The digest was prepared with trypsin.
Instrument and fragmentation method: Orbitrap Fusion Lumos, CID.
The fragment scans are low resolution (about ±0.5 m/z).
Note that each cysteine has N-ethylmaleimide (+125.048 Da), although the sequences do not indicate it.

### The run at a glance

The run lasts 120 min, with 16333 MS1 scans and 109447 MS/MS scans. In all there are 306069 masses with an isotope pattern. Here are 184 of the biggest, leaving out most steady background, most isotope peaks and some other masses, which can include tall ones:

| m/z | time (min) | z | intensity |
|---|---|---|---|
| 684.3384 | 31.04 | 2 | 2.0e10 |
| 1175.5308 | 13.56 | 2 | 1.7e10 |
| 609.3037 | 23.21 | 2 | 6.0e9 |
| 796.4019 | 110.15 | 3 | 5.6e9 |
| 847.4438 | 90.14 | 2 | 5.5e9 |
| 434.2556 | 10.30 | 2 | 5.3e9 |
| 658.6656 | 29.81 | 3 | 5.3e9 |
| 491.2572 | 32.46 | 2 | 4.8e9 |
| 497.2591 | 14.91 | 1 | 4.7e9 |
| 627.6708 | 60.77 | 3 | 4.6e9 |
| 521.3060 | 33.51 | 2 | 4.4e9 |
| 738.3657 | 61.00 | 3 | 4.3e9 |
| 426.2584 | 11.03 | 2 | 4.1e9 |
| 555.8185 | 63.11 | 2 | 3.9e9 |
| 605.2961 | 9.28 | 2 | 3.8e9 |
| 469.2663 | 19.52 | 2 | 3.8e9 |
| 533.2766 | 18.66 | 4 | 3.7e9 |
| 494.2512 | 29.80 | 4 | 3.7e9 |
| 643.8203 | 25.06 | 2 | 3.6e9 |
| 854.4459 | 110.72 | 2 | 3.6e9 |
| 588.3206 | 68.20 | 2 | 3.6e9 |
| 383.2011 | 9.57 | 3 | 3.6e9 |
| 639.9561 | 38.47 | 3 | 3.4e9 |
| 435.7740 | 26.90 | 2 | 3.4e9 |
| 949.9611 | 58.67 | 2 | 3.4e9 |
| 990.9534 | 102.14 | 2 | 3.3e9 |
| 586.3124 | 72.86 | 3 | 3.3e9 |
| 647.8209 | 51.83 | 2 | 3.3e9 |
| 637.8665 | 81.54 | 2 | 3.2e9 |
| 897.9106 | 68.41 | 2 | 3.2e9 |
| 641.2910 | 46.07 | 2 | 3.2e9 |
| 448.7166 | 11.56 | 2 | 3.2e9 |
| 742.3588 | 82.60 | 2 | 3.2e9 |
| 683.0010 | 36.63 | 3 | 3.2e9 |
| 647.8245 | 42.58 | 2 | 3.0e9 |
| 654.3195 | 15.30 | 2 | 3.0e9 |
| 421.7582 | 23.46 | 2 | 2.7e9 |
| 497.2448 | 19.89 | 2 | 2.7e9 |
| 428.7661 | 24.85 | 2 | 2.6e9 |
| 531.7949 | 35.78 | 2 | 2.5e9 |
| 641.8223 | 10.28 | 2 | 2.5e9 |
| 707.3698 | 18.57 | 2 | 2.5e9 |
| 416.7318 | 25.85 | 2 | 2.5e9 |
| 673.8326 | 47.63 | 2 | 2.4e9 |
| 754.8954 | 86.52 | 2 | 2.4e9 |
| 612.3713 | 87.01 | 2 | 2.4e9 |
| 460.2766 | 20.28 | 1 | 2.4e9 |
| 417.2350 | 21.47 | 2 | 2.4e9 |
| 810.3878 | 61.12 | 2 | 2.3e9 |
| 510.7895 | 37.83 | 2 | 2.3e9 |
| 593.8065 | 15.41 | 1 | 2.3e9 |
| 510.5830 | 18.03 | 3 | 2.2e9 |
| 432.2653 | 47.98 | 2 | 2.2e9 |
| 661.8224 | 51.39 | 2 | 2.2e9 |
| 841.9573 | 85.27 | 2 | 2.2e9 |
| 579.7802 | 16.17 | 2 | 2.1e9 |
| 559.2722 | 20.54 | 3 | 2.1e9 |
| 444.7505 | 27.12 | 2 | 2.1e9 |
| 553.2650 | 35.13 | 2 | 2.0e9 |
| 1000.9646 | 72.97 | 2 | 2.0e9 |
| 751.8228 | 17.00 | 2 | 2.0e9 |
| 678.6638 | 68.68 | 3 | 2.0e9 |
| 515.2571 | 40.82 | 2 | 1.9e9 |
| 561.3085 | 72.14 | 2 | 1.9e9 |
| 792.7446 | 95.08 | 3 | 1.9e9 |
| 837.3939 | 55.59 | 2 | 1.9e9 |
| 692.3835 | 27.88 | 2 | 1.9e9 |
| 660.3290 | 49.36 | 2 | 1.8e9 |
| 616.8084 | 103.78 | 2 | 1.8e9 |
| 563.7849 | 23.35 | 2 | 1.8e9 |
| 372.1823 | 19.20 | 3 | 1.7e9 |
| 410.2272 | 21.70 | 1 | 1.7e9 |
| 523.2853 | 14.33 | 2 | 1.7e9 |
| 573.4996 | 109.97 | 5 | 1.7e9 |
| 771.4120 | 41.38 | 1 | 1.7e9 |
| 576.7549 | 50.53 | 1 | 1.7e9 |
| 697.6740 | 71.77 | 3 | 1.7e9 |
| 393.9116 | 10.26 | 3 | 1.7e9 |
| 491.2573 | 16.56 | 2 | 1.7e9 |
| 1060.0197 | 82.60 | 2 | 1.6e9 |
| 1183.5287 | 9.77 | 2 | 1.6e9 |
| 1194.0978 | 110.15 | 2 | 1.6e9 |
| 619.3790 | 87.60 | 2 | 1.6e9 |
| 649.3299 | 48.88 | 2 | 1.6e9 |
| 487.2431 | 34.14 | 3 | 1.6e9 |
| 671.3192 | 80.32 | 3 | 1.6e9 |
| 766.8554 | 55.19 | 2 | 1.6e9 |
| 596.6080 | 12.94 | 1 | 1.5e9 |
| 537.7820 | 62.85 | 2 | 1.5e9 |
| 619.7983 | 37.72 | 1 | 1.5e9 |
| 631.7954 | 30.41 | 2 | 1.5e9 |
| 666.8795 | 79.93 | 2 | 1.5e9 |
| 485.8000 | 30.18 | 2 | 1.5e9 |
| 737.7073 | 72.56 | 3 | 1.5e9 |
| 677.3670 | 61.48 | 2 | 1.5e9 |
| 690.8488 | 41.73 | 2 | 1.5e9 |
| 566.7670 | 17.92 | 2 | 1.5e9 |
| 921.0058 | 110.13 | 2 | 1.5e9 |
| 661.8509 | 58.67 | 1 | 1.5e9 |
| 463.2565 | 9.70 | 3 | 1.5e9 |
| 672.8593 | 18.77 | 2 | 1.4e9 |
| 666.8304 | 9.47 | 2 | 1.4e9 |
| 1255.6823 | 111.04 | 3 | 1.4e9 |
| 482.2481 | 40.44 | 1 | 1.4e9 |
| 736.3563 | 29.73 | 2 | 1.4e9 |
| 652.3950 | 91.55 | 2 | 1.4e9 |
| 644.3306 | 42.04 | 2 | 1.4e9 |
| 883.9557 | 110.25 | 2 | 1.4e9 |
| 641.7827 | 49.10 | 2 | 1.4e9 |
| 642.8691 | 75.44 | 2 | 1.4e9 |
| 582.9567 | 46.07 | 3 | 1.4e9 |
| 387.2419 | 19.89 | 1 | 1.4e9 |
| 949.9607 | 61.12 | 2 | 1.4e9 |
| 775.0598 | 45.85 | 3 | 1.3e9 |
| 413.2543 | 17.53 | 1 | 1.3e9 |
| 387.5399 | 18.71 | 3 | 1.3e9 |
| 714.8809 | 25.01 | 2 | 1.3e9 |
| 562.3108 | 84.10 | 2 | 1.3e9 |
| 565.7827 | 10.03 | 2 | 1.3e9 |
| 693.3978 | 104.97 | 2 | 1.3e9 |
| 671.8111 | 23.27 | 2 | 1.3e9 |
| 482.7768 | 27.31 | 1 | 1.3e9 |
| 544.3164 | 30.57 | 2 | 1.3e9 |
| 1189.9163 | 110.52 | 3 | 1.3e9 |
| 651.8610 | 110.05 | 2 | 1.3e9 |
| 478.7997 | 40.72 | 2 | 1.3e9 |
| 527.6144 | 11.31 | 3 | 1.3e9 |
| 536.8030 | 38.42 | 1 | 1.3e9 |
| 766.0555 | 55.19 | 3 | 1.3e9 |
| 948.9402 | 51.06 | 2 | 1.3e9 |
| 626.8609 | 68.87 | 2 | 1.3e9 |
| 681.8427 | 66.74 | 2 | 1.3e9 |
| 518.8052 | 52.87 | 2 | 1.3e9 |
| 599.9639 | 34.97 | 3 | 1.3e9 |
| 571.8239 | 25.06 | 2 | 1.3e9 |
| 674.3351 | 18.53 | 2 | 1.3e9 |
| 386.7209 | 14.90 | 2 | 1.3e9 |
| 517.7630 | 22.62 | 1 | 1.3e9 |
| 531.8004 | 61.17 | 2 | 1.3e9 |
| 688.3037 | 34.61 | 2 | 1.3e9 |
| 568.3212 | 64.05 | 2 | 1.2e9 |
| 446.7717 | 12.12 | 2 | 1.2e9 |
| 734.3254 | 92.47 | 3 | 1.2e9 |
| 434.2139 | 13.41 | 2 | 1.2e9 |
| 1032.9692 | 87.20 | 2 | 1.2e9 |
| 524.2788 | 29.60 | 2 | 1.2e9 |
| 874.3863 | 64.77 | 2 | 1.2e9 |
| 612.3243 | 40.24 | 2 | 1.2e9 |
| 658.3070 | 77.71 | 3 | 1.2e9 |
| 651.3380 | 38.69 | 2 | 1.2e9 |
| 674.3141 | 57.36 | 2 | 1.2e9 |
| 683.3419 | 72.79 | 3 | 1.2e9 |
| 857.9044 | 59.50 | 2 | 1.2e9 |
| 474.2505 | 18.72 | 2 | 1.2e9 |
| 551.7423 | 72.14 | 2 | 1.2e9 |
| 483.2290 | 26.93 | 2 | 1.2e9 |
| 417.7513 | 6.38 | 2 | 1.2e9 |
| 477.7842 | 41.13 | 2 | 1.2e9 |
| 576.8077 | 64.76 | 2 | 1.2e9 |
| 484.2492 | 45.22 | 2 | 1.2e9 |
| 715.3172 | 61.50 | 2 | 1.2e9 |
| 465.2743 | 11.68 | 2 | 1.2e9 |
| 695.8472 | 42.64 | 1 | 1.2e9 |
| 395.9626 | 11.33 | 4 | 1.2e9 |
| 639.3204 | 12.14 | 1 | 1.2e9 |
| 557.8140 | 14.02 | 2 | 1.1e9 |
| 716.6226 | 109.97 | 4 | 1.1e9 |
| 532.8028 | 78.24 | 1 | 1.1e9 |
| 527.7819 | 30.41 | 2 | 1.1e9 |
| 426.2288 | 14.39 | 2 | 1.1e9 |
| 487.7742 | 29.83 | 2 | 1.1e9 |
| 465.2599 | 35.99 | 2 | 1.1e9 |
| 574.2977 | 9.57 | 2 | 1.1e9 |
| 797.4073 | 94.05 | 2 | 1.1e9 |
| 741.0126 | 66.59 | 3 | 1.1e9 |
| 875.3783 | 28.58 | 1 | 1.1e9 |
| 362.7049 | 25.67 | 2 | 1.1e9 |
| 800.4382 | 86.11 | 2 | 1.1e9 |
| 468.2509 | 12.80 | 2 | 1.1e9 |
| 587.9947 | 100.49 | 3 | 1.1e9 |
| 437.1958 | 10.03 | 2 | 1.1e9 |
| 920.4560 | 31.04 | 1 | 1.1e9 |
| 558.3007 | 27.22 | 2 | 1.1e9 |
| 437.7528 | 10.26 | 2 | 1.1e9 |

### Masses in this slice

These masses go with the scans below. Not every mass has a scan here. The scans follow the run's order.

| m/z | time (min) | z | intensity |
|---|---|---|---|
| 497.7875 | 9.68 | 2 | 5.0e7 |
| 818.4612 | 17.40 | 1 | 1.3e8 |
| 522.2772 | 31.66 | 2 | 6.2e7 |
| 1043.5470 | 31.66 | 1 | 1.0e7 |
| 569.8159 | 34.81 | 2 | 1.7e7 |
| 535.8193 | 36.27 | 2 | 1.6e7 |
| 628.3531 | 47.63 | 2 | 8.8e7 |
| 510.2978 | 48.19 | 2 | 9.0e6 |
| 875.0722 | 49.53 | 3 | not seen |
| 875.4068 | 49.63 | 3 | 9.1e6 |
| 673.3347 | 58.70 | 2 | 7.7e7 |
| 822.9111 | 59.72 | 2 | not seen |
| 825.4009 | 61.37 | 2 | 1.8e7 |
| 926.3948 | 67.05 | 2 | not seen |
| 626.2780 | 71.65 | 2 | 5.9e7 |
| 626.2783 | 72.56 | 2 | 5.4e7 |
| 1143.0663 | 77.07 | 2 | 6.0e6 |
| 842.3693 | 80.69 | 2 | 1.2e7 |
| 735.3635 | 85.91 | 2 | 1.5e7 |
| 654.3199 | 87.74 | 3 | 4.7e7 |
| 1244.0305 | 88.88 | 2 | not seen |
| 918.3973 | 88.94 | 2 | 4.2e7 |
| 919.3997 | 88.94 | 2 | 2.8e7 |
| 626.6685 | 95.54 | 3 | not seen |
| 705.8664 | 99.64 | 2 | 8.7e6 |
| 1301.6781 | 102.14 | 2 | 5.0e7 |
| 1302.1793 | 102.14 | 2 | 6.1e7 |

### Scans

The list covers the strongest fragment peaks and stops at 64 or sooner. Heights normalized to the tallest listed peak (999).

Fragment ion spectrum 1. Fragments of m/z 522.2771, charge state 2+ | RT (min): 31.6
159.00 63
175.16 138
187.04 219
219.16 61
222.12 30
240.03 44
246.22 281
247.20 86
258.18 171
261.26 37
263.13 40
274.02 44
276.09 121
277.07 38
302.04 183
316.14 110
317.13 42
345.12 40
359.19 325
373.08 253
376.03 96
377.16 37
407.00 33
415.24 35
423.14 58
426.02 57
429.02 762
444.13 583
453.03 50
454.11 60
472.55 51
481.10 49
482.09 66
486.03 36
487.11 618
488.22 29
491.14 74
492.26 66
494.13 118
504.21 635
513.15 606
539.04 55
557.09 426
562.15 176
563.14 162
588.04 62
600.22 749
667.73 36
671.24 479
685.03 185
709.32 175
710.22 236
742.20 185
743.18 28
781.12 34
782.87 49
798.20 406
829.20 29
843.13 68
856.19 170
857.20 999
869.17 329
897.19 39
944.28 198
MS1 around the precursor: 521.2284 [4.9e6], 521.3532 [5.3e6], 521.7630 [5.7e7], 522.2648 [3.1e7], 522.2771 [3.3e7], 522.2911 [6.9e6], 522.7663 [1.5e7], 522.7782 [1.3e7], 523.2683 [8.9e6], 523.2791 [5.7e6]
Fragment assignments: 159.00 is a2; 175.16 is y1; 187.04 is b2; 246.22 is y2; 274.02 is a3; 302.04 is b3; 345.12 is a4; 359.19 is y3; 373.08 is b4; 426.02 is b5-H2O; 429.02 is y8 2+; 444.13 is b5; 487.11 is y4; 488.22 is y4 isotope; 513.15 is prec-H2O 2+; 539.04 is b6-H2O; 557.09 is b6; 600.22 is y5; 671.24 is y6; 685.03 is b7; 742.20 is y7; 743.18 is y7 isotope; 781.12 is b8-NH3; 798.20 is b8; 857.20 is y8; 869.17 is b9
Putative peptide: DADAALQIAR
Probability: 99%

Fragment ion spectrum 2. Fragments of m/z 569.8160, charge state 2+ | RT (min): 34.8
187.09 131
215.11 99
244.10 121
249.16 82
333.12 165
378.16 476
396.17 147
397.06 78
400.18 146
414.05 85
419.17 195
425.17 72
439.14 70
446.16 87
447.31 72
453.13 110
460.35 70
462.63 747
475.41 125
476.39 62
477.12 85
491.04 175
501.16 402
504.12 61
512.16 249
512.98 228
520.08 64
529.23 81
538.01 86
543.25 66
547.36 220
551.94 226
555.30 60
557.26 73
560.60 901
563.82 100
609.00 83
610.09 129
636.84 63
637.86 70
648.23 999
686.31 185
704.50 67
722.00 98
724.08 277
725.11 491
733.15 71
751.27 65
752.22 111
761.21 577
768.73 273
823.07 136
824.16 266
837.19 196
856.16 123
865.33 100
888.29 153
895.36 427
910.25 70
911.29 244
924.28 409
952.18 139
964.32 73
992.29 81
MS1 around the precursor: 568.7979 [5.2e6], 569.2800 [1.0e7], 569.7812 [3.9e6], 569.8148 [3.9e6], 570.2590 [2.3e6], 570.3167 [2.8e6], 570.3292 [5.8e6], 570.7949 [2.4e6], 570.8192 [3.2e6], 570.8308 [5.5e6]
Fragment assignments: 187.09 is a2; 215.11 is b2; 244.10 is y2; 378.16 is b3; 400.18 is y3; 462.63 is y7 2+; 491.04 is b4; 501.16 is y4; 512.16 is y8 2+; 560.60 is prec-H2O 2+; 648.23 is y5; 761.21 is y6; 895.36 is b7; 924.28 is y7; 964.32 is a8; 992.29 is b8
Putative peptide: DVYLFTRPK
Probability: 99%

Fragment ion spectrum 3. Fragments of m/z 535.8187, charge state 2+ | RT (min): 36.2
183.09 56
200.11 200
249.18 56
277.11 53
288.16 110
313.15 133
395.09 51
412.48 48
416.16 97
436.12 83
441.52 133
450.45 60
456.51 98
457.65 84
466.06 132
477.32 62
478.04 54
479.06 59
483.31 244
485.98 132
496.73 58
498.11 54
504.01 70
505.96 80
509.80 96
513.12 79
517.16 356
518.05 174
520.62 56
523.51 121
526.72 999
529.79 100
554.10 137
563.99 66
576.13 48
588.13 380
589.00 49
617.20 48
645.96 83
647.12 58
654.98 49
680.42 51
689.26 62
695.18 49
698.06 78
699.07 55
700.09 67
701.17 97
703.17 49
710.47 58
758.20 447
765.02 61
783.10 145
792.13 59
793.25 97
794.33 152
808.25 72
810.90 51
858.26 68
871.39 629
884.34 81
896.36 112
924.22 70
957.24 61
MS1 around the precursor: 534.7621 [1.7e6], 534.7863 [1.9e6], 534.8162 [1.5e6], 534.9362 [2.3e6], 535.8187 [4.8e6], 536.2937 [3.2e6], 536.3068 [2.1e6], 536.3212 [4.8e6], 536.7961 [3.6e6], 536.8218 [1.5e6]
Fragment assignments: 183.09 is b2-NH3; 200.11 is b2; 288.16 is y2; 313.15 is b3; 416.16 is y3; 436.12 is y8 2+; 466.06 is b5-NH3; 483.31 is b5; 517.16 is y4; 526.72 is prec-H2O 2+; 554.10 is b6; 588.13 is y5; 589.00 is y5 isotope; 701.17 is y6; 758.20 is y7; 783.10 is b8; 871.39 is y8; 896.36 is b9
Putative peptide: AQLGLATQIR
Probability: 99%

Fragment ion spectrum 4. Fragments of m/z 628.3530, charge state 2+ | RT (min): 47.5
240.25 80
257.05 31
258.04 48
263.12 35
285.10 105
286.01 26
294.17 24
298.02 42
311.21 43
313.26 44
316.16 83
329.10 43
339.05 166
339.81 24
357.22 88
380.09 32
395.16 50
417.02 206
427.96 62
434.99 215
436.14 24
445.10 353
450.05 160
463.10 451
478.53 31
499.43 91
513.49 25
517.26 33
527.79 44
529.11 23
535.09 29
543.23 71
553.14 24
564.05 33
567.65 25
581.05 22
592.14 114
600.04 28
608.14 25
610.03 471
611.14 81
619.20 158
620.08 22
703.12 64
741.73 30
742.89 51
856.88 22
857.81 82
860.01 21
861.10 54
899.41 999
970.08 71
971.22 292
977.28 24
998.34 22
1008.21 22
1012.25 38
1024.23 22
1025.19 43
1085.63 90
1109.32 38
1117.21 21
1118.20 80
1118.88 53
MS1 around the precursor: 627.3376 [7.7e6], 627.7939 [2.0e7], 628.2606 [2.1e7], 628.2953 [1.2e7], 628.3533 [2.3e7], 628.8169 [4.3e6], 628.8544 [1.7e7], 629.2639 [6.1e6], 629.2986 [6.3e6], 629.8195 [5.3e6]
Fragment assignments: 240.25 is b3-H2O; 258.04 is b3; 329.10 is a4; 339.05 is b4-H2O; 357.22 is b4; 450.05 is y9 2+; 517.26 is y5; 553.14 is b6; 592.14 is b7-H2O; 610.03 is b7; 611.14 is b7 isotope; 619.20 is prec-H2O 2+; 899.41 is y9; 1085.63 is y11
Putative peptide: AVSVPVGEATLGR
Probability: 99%

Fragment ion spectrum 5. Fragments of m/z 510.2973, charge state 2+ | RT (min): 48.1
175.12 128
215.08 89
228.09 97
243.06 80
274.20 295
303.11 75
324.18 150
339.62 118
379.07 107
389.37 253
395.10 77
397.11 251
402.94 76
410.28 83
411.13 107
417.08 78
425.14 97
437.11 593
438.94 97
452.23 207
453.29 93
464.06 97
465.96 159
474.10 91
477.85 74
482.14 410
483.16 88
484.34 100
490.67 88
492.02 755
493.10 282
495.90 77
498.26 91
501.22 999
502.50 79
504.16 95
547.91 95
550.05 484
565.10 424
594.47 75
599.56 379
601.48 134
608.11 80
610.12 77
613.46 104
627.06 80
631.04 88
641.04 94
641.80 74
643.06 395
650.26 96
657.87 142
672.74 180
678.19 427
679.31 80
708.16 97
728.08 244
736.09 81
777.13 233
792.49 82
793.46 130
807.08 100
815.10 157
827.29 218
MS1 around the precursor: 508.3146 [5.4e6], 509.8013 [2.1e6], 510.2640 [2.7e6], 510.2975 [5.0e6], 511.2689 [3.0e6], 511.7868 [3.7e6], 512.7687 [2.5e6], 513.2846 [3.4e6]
Fragment assignments: 175.12 is y1; 215.08 is a2; 243.06 is b2; 274.20 is y2; 324.18 is b3-H2O; 339.62 is y5 2+; 389.37 is y6 2+; 437.11 is y3; 501.22 is prec-H2O 2+; 550.05 is y4; 565.10 is b5-H2O; 678.19 is y5; 679.31 is y5 isotope; 777.13 is y6; 827.29 is b7-H2O
Putative peptide: EIVQLYVR
Probability: 95%

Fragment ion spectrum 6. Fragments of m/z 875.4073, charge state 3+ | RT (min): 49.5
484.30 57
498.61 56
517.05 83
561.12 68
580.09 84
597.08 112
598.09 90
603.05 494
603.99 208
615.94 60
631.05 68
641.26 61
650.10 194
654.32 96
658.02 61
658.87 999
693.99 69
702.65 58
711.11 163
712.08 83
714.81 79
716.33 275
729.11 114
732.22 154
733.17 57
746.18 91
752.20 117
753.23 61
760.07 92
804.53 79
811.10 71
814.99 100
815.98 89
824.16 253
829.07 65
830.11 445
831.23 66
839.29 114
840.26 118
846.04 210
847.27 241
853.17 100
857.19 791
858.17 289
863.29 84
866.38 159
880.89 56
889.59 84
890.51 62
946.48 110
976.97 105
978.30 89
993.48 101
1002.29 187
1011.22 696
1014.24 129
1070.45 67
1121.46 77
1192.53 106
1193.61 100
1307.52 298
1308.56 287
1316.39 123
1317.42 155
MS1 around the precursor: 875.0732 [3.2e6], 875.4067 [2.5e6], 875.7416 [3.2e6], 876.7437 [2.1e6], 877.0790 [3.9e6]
Fragment assignments: 561.12 is b10 2+; 597.08 is b5 or b11 2+; 603.05 is y5; 603.99 is y5 isotope; 654.32 is b6 or b12 2+; 658.87 is y11 2+; 702.65 is b13 2+; 716.33 is y12 2+; 732.22 is y6; 733.17 is y6 isotope; 760.07 is b14 2+; 857.19 is y15-H2O 2+; 866.38 is y15 2+; 889.59 is b16 2+; 946.48 is b17 2+; 993.48 is b9; 1011.22 is b18 2+; 1014.24 is y18 2+; 1070.45 is y19 2+; 1121.46 is b10; 1192.53 is b11; 1193.61 is b11 isotope; 1307.52 is b12; 1308.56 is b12 isotope; 1316.39 is y11
Putative peptide: EIQILGHTTQADPNQMNEPESDR via the M+1 peak
Probability: 99%

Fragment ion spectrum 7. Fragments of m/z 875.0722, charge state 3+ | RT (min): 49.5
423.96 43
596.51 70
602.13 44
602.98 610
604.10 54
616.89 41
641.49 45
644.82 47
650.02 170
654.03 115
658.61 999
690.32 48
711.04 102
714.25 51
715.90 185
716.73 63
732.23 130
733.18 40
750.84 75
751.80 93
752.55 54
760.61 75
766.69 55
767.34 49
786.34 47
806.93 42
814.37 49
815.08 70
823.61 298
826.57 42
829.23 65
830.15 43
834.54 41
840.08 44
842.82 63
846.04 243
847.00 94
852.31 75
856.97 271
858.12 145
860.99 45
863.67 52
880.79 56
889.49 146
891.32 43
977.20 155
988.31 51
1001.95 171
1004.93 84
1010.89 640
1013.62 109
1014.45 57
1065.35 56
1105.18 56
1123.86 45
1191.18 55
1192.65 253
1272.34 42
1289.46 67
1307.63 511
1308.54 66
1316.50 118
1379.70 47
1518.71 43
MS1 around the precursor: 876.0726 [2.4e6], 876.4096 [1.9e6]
Fragment assignments: 602.98 is y5; 604.10 is y5 isotope; 650.02 is y11-H2O 2+ or y11-NH3 2+; 654.03 is b12 2+ or b6; 658.61 is y11 2+; 715.90 is y12 2+; 732.23 is y6; 733.18 is y6 isotope; 751.80 is y13 2+ or y20 3+; 823.61 is b15 2+; 829.23 is y7-NH3; 830.15 is y7-NH3 isotope; 846.04 is y7; 847.00 is y7 isotope; 889.49 is b16 2+; 977.20 is y8; 1001.95 is b18-H2O 2+; 1004.93 is y18-H2O 2+; 1010.89 is b18 2+; 1013.62 is y18 2+; 1105.18 is y9; 1123.86 is b20 2+; 1191.18 is y21 2+; 1192.65 is b11; 1307.63 is b12; 1308.54 is b12 isotope; 1316.50 is y11; 1518.71 is b14
Putative peptide: EIQILGHTTQADPNQMNEPESDR
Probability: 99%

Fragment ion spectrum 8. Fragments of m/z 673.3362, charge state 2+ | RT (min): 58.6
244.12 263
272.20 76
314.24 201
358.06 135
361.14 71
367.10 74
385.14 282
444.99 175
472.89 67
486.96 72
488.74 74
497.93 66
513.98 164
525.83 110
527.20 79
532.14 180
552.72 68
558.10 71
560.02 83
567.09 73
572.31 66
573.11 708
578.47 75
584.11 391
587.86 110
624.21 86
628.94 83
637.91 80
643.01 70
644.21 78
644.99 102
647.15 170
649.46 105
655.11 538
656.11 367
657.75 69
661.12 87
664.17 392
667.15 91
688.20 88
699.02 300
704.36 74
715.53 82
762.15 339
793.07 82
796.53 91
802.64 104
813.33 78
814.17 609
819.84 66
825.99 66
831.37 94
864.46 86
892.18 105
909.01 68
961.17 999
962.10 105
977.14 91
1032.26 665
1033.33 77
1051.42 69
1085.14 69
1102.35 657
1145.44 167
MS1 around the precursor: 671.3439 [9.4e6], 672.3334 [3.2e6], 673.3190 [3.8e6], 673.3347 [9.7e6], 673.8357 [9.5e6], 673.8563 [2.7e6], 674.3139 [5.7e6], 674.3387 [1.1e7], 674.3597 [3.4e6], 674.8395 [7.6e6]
Fragment assignments: 244.12 is y2; 358.06 is y3; 367.10 is b4-H2O; 385.14 is b4; 486.96 is y4; 532.14 is b5; 567.09 is y5-NH3; 573.11 is y10 2+; 584.11 is y5; 647.15 is b6; 664.17 is prec-H2O 2+; 699.02 is y6; 762.15 is b7; 814.17 is y7; 961.17 is y8; 962.10 is y8 isotope; 1032.26 is y9; 1033.33 is y9 isotope; 1102.35 is b10; 1145.44 is y10
Putative peptide: SLLAFDDPENPK
Probability: 99%

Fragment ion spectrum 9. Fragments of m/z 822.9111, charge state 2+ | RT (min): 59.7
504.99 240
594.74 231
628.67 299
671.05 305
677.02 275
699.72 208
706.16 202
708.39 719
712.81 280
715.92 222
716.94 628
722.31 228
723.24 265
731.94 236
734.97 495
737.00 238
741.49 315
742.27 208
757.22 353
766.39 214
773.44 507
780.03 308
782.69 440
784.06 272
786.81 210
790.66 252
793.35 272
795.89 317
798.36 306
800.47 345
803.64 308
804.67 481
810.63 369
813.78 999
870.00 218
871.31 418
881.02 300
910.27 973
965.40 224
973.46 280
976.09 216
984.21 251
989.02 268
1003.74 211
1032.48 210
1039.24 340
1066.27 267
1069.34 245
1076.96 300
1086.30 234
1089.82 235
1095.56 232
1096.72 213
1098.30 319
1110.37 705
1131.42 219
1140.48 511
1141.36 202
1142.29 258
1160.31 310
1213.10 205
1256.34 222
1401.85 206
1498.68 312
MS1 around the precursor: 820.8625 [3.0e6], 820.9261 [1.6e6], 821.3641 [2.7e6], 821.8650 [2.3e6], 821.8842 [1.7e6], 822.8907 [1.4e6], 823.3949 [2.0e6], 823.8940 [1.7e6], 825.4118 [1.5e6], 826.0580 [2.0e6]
Fragment assignments: 504.99 is b4; 773.44 is y13 2+; 813.78 is prec-H2O 2+; 910.27 is y8; 1039.24 is y9; 1066.27 is b9; 1140.48 is y10; 1141.36 is y10 isotope; 1498.68 is b13
Putative peptide: VELYTEPYATAYPK
Probability: 85%

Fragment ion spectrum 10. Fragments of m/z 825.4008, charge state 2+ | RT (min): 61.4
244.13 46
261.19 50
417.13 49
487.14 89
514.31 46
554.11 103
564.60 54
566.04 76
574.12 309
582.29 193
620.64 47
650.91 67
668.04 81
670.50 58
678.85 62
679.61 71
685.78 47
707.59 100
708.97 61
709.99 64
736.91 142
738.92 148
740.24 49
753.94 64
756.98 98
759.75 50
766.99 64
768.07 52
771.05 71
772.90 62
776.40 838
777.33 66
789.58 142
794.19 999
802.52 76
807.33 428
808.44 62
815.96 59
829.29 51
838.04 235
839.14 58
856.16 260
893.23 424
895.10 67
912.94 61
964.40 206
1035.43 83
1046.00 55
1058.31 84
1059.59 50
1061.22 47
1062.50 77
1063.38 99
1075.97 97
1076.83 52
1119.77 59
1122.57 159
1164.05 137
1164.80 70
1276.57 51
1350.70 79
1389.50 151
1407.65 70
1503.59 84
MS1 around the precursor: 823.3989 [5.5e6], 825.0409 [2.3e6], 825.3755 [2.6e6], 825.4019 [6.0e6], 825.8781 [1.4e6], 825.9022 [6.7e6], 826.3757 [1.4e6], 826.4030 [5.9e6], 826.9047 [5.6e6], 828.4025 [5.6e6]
Fragment assignments: 261.19 is y2; 487.14 is y4; 574.12 is y5; 668.04 is b7-H2O; 738.92 is b8-H2O; 740.24 is b8-NH3; 756.98 is b8; 776.40 is y7-H2O; 794.19 is y7; 838.04 is b9-H2O; 856.16 is b9; 893.23 is y8; 895.10 is b10-H2O; 964.40 is y9; 1035.43 is y10; 1058.31 is b11-H2O; 1122.57 is y11; 1276.57 is b13; 1389.50 is b14; 1407.65 is y13; 1503.59 is b15
Putative peptide: GGQGCSAAVGYSILNK
Probability: 99%

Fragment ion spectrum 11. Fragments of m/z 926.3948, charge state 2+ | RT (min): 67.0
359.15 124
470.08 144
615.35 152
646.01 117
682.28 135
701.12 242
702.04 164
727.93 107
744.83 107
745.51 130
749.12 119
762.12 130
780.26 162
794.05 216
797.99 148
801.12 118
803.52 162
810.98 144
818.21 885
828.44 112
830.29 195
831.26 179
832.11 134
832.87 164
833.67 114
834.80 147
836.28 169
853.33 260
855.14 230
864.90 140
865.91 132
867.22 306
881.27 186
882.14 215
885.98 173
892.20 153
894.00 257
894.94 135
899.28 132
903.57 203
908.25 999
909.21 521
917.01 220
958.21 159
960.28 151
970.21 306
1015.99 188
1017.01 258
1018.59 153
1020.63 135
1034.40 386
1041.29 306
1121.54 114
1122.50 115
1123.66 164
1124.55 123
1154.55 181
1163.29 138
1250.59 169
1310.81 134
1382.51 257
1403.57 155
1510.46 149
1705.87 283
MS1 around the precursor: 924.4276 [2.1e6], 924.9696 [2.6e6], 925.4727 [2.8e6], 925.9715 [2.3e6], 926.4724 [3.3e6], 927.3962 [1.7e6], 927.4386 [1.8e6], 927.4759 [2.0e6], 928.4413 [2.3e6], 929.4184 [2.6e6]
Fragment assignments: 470.08 is b5; 970.21 is y7; 1041.29 is y8; 1154.55 is y9; 1382.51 is y10; 1403.57 is b11-NH3; 1510.46 is y11
Putative peptide: ANGVQCLACYM[Oxidation]EAGR
Probability: 90%

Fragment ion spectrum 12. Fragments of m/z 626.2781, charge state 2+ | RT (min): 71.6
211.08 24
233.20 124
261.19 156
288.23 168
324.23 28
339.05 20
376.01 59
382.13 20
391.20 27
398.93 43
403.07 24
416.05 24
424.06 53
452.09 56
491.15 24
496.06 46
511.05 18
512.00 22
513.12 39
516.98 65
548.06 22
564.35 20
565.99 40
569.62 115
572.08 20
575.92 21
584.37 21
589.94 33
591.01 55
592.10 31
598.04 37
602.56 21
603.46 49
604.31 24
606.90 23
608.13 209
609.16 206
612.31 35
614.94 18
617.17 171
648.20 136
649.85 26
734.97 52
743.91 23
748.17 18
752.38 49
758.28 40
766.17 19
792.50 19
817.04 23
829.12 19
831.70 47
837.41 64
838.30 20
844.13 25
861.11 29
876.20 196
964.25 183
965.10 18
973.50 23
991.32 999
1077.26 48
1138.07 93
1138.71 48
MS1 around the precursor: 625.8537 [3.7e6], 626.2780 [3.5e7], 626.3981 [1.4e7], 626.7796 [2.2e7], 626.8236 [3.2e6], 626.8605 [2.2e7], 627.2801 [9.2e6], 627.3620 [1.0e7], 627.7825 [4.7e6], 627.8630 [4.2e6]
Fragment assignments: 233.20 is a2; 261.19 is b2; 288.23 is y2; 376.01 is b3; 403.07 is y3; 569.62 is y8 2+; 617.17 is prec-H2O 2+; 648.20 is y5; 876.20 is y6; 964.25 is b7; 965.10 is b7 isotope; 991.32 is y7; 1077.26 is b8; 1138.07 is y8
Putative peptide: IFDCMNDIR
Probability: 99%

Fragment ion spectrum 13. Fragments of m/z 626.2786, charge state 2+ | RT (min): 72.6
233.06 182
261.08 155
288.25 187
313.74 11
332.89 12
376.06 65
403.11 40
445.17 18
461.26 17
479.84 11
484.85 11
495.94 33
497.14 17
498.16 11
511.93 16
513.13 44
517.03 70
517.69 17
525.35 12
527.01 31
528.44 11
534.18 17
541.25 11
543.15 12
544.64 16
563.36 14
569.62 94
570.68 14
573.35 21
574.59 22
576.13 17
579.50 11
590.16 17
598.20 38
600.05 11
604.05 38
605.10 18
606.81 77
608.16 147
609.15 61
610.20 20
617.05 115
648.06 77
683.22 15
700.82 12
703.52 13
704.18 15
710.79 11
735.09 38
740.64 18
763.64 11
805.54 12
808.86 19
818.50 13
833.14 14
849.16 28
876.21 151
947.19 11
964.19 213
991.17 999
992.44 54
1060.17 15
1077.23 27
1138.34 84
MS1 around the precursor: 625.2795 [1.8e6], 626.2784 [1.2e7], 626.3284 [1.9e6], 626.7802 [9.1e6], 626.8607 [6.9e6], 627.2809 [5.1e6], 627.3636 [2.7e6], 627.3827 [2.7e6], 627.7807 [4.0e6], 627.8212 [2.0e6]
Same precursor as scan 12. Recurring here: that scan's b7, b8, y3, y5, y6, y7, y8 and y8 2+.
Fragment assignments: 233.06 is a2; 261.08 is b2; 376.06 is b3; 403.11 is y3; 495.94 is y7 2+; 517.03 is y4; 569.62 is y8 2+; 604.05 is b4; 605.10 is b4 isotope; 617.05 is prec-H2O 2+; 648.06 is y5; 735.09 is b5; 849.16 is b6; 876.21 is y6; 964.19 is b7; 991.17 is y7; 1077.23 is b8; 1138.34 is y8
Putative peptide: IFDCMNDIR
Probability: 99%

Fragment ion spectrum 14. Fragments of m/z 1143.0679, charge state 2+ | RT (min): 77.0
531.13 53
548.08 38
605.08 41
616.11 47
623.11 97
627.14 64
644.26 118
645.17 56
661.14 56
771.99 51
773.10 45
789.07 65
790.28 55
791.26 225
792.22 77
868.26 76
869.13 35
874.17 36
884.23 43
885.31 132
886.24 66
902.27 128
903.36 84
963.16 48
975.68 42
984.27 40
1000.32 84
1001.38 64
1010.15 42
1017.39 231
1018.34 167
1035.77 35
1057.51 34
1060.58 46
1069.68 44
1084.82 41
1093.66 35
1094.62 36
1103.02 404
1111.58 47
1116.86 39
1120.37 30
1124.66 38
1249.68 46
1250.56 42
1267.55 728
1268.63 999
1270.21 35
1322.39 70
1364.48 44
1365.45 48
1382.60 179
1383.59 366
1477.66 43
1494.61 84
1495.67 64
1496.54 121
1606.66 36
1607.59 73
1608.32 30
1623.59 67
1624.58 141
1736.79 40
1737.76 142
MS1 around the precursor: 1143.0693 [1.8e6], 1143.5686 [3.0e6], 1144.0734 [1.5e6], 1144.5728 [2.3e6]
Fragment assignments: 531.13 is b5-NH3; 548.08 is b5; 605.08 is y5-H2O; 623.11 is y5; 644.26 is b6-NH3; 645.17 is b6-NH3 isotope; 661.14 is b6; 789.07 is b7; 791.26 is y7; 792.22 is y7 isotope; 874.17 is a8; 884.23 is b8-H2O; 885.31 is b8-NH3; 886.24 is b8-NH3 isotope; 902.27 is b8; 903.36 is b8 isotope; 1000.32 is b9-NH3; 1001.38 is b9-NH3 isotope; 1017.39 is b9; 1018.34 is b9 isotope; 1267.55 is y11; 1365.45 is y12-NH3; 1382.60 is y12; 1477.66 is y13-H2O; 1606.66 is y14-NH3; 1623.59 is y14; 1736.79 is y15
Putative peptide: GNYNVIQIDPSYEPAPLEHK via the M+1 peak
Probability: 90%
Close rivals: GNYNVIQ[Deamidated]IDPSYEPAPLEHK [10%]
Deamidation and a 13C precursor both add about 1 Da.

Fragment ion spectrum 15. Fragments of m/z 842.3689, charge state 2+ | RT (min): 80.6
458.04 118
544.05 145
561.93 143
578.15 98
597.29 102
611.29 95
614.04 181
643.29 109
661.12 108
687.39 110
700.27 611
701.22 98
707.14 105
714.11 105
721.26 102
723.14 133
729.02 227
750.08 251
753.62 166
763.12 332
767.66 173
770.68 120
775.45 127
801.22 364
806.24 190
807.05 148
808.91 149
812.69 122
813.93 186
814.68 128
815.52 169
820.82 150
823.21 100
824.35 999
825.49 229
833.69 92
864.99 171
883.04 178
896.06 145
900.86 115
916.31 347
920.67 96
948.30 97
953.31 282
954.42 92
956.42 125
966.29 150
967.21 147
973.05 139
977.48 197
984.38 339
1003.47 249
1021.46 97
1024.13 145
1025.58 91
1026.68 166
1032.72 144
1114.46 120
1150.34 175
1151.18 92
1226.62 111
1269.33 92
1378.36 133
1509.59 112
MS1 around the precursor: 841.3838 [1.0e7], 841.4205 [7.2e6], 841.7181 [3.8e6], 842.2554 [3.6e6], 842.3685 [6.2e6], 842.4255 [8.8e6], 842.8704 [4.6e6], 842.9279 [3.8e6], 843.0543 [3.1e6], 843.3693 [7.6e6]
Fragment assignments: 700.27 is y6; 701.22 is y6 isotope; 750.08 is b6-H2O; 763.12 is y12 2+; 801.22 is y7; 813.93 is y13 2+; 883.04 is b7; 916.31 is y8; 966.29 is b8-H2O; 984.38 is b8; 1150.34 is y10; 1151.18 is y10 isotope; 1378.36 is y11 or b12-H2O; 1509.59 is b13
Putative peptide: GTFCSFDTPDEAIR
Probability: 99%

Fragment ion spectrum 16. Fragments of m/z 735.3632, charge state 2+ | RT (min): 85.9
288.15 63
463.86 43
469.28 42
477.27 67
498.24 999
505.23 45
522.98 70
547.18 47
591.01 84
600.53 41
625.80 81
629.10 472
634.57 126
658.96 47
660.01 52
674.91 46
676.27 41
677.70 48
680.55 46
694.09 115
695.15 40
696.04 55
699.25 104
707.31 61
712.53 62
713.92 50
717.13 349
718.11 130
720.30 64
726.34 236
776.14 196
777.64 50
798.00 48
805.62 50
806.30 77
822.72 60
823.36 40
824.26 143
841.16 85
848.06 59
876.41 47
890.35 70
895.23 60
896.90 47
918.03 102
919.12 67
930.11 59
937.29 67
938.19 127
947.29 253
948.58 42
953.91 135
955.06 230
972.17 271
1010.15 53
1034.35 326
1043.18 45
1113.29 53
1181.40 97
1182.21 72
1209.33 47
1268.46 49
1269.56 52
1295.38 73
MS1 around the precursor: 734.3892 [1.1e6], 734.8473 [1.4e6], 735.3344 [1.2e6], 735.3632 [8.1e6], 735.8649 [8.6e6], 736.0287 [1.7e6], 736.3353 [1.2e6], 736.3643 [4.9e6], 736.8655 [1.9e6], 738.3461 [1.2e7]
Fragment assignments: 498.24 is y4; 522.98 is b5; 591.01 is y10 2+; 625.80 is y11-H2O 2+; 629.10 is y5; 634.57 is y11 2+; 694.09 is b7; 695.15 is b7 isotope; 726.34 is prec-H2O 2+; 776.14 is y6; 824.26 is b8-NH3; 841.16 is b8; 890.35 is y7; 947.29 is y8; 972.17 is b9; 1034.35 is y9; 1181.40 is y10; 1268.46 is y11; 1295.38 is b12
Putative peptide: SNSFSGNFMPILR
Probability: 99%

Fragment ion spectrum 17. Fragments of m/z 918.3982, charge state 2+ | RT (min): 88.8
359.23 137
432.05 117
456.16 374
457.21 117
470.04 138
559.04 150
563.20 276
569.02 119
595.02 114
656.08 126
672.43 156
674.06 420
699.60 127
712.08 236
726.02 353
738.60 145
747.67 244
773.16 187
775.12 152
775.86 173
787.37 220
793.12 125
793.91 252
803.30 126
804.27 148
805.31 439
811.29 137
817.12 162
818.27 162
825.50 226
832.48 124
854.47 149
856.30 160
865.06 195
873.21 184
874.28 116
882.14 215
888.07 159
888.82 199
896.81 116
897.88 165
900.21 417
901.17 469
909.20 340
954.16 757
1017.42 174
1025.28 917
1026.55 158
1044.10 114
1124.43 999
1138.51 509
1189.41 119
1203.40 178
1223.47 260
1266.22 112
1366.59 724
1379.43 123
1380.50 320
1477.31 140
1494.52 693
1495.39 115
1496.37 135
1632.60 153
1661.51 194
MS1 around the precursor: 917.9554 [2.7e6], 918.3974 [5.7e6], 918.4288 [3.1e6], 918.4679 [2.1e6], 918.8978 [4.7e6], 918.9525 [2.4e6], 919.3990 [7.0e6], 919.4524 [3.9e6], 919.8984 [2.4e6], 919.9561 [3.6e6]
Compared with scan 11, this peptide measures about 15.99 Da lighter. Shared peaks include that scan's b5. Shifted by that mass: scan 11's y7 to 954.16, y8 to 1025.28, y9 to 1138.51, y10 to 1366.59, y11 to 1494.52.
Fragment assignments: 432.05 is y4; 470.04 is b5; 563.20 is y5; 726.02 is y6; 747.67 is y11 2+; 793.12 is b7-H2O; 811.29 is b7; 882.14 is b8; 909.20 is prec-H2O 2+; 954.16 is y7; 1025.28 is y8; 1138.51 is y9; 1366.59 is y10; 1494.52 is y11; 1495.39 is y11 isotope; 1632.60 is y13-H2O; 1661.51 is b14
Putative peptide: ANGVQCLACYMEAGR
Probability: 99%

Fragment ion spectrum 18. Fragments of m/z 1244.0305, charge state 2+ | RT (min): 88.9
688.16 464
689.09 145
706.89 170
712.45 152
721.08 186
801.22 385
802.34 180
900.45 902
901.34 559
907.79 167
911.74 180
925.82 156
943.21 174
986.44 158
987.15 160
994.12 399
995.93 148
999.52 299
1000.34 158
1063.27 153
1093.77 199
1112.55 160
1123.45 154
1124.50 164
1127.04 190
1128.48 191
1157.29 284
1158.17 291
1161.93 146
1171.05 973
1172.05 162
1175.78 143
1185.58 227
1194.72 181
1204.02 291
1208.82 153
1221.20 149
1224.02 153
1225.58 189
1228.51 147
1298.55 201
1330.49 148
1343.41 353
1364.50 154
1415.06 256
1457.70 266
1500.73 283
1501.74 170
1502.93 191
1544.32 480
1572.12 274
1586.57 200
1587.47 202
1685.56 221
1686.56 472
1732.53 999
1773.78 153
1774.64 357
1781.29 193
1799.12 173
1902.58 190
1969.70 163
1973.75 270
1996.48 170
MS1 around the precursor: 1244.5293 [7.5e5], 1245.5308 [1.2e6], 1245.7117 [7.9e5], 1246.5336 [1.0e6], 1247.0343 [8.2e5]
Fragment assignments: 943.21 is b9; 994.12 is y10; 1093.77 is y21 2+; 1157.29 is y11; 1330.49 is b12; 1343.41 is y12; 1457.70 is y13; 1544.32 is y14; 1732.53 is y16; 1902.58 is y18; 1973.75 is y19
Putative peptide: WNVNAGIGMSNWYGDDTDGTDAK
Probability: 99%

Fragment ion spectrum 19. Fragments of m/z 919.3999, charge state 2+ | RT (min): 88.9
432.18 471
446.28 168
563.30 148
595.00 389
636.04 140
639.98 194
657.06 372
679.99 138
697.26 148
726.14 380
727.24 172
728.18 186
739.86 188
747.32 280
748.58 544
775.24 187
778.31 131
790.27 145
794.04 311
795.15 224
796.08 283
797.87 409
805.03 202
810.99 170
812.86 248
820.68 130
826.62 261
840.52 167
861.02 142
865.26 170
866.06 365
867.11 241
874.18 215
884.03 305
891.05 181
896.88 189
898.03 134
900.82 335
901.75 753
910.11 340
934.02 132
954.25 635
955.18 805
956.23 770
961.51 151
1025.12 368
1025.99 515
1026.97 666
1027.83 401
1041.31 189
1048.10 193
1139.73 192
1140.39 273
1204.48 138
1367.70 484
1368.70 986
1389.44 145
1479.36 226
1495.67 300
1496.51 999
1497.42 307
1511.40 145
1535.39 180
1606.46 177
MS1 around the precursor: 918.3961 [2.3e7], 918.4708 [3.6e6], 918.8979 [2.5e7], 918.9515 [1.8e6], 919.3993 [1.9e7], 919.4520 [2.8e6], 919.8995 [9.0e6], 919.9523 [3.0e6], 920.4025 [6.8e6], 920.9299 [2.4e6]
Fragment assignments: 432.18 is y4; 563.30 is y5; 679.99 is b6-H2O; 726.14 is y6; 727.24 is y6 isotope; 865.26 is b8-NH3; 910.11 is prec-NH3 2+; 954.25 is y7; 1025.12 is y8
Putative peptide: ANGVQCLACYMEAGR via the M+2 peak
Probability: 80%

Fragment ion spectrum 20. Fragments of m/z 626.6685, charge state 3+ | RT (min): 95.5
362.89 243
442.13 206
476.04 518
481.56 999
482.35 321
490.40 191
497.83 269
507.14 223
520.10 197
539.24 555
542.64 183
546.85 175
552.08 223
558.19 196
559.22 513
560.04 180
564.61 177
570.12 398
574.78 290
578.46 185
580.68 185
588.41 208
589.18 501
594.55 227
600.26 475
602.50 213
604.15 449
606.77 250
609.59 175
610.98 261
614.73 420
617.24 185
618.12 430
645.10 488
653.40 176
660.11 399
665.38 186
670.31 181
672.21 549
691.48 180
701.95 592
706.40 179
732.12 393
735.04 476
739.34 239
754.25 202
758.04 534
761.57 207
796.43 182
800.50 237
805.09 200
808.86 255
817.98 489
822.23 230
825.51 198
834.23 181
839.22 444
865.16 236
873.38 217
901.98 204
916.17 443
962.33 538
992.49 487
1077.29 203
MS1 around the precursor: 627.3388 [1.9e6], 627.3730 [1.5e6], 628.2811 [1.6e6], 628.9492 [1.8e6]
Fragment assignments: 362.89 is y3; 476.04 is y4; 481.56 is y8 2+; 507.14 is b9 2+; 539.24 is y9 2+; 559.22 is b5; 560.04 is b5 isotope; 589.18 is y5; 604.15 is y10 2+; 645.10 is b11 2+; 660.11 is y11 2+; 672.21 is b6; 701.95 is b12 2+; 758.04 is b13 2+; 808.86 is b14 2+; 916.17 is b8; 962.33 is y8
Putative peptide: KMEAVLEDPYILITDK
Probability: 99%

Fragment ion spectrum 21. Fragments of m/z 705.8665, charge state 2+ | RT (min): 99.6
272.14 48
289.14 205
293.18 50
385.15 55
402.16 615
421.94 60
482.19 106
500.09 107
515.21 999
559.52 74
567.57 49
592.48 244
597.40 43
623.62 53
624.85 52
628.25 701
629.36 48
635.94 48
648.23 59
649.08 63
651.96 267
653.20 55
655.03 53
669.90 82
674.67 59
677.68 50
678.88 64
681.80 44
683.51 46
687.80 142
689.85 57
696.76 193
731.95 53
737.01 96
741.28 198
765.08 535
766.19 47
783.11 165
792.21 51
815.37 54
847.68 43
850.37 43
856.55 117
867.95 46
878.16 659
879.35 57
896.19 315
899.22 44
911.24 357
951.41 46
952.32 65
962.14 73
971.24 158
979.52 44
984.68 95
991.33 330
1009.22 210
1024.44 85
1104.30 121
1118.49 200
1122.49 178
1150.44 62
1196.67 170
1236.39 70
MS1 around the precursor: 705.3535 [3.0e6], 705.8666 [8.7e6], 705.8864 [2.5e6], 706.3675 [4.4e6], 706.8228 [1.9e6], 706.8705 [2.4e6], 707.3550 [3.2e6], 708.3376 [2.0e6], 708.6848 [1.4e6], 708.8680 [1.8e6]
Fragment assignments: 272.14 is y2-NH3; 289.14 is y2; 385.15 is y3-NH3; 402.16 is y3; 421.94 is b3-H2O; 515.21 is y4; 628.25 is y5; 629.36 is y5 isotope; 651.96 is b5-H2O; 669.90 is b5; 696.76 is prec-H2O 2+; 741.28 is y6; 765.08 is b6-H2O; 766.19 is b6-H2O isotope; 783.11 is b6; 856.55 is y7; 878.16 is b7-H2O; 879.35 is b7-H2O isotope; 896.19 is b7; 971.24 is y8; 991.33 is b8-H2O; 1009.22 is b8; 1104.30 is b9-H2O; 1118.49 is y9; 1122.49 is b9; 1236.39 is b10
Putative peptide: EYFDDIIILNR
Probability: 99%

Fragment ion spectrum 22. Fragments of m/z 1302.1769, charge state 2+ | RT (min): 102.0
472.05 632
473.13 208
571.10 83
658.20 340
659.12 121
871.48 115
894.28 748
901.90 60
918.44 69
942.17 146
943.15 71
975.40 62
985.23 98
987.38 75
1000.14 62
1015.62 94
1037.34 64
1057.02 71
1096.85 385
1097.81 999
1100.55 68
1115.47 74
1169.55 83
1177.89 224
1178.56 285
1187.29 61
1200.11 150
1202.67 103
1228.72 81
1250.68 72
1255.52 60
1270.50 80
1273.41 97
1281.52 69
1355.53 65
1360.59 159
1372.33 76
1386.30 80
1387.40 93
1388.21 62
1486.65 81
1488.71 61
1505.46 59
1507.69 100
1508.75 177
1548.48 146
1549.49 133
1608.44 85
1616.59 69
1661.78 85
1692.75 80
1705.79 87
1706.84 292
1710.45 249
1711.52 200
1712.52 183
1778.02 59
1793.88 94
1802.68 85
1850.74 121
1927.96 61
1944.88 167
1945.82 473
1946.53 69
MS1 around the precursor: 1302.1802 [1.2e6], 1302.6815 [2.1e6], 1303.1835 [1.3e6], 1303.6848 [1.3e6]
Fragment assignments: 472.05 is y4; 473.13 is y4 isotope; 571.10 is y5; 658.20 is y6; 659.12 is y6 isotope; 871.48 is y8; 942.17 is y9; 943.15 is y9 isotope; 1169.55 is y11; 1281.52 is y12-NH3; 1508.75 is y14; 1661.78 is b15; 1706.84 is y16; 1793.88 is y17; 1850.74 is y18; 1927.96 is b18-H2O; 1945.82 is b18
Putative peptide: IVVDYYGSPTPIQ[Deamidated]QVANVSVPEAR
Probability: 60%
Close rivals: IVVDYYGSPTPIQQ[Deamidated]VANVSVPEAR [5%]

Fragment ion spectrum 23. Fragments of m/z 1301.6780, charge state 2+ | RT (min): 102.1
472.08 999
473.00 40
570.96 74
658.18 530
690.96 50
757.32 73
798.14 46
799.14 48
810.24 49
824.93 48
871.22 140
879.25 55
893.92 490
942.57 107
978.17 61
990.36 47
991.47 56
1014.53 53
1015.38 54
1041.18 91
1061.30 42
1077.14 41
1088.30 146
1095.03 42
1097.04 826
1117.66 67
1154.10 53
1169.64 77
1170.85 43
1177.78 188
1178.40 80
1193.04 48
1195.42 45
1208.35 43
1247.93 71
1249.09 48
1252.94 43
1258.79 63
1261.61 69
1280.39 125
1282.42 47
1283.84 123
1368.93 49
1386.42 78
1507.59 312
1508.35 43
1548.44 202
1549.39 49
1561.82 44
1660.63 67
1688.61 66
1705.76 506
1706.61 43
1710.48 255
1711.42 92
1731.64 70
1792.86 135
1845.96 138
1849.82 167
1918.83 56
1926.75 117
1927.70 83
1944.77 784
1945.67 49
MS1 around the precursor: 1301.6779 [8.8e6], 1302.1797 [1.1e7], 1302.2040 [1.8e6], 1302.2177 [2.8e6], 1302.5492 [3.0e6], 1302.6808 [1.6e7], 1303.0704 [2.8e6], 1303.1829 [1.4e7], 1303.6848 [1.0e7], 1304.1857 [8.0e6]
Fragment assignments: 472.08 is y4; 473.00 is y4 isotope; 658.18 is y6; 757.32 is y7; 810.24 is b7; 871.22 is y8; 879.25 is b8-H2O; 942.57 is y9; 1041.18 is y10; 1088.30 is y20 2+; 1169.64 is y11; 1195.42 is y22 2+; 1280.39 is y12-NH3; 1507.59 is y14; 1561.82 is b14; 1660.63 is b15; 1688.61 is y16-NH3; 1705.76 is y16; 1706.61 is y16 isotope; 1731.64 is b16; 1792.86 is y17; 1845.96 is b17; 1849.82 is y18; 1926.75 is b18-H2O; 1927.70 is b18-H2O isotope; 1944.77 is b18; 1945.67 is b18 isotope
Putative peptide: IVVDYYGSPTPIQQVANVSVPEAR
Probability: 99%

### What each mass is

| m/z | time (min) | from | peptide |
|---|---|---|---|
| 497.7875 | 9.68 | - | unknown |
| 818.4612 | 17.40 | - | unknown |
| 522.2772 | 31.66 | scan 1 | DADAALQIAR |
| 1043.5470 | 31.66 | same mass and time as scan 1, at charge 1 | DADAALQIAR |
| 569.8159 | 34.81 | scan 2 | DVYLFTRPK |
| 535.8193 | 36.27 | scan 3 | AQLGLATQIR |
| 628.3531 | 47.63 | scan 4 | AVSVPVGEATLGR |
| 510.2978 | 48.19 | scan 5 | EIVQLYVR |
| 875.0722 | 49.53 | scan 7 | EIQILGHTTQADPNQMNEPESDR |
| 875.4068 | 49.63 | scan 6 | EIQILGHTTQADPNQMNEPESDR via the M+1 peak |
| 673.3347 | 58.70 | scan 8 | SLLAFDDPENPK |
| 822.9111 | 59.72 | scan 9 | VELYTEPYATAYPK |
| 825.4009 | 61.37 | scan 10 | GGQGCSAAVGYSILNK |
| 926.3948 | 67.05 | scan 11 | ANGVQCLACYM[Oxidation]EAGR |
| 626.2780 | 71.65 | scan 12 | IFDCMNDIR |
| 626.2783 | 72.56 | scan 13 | IFDCMNDIR |
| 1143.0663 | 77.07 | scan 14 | GNYNVIQIDPSYEPAPLEHK via the M+1 peak |
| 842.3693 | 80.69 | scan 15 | GTFCSFDTPDEAIR |
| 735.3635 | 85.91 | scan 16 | SNSFSGNFMPILR |
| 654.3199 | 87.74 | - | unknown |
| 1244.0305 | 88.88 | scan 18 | WNVNAGIGMSNWYGDDTDGTDAK |
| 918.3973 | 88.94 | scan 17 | ANGVQCLACYMEAGR |
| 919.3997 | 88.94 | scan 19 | ANGVQCLACYMEAGR via the M+2 peak (uncertain) |
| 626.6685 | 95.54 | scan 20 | KMEAVLEDPYILITDK |
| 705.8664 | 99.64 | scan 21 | EYFDDIIILNR |
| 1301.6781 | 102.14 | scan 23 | IVVDYYGSPTPIQQVANVSVPEAR |
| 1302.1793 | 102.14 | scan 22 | IVVDYYGSPTPIQ[Deamidated]QVANVSVPEAR (uncertain) |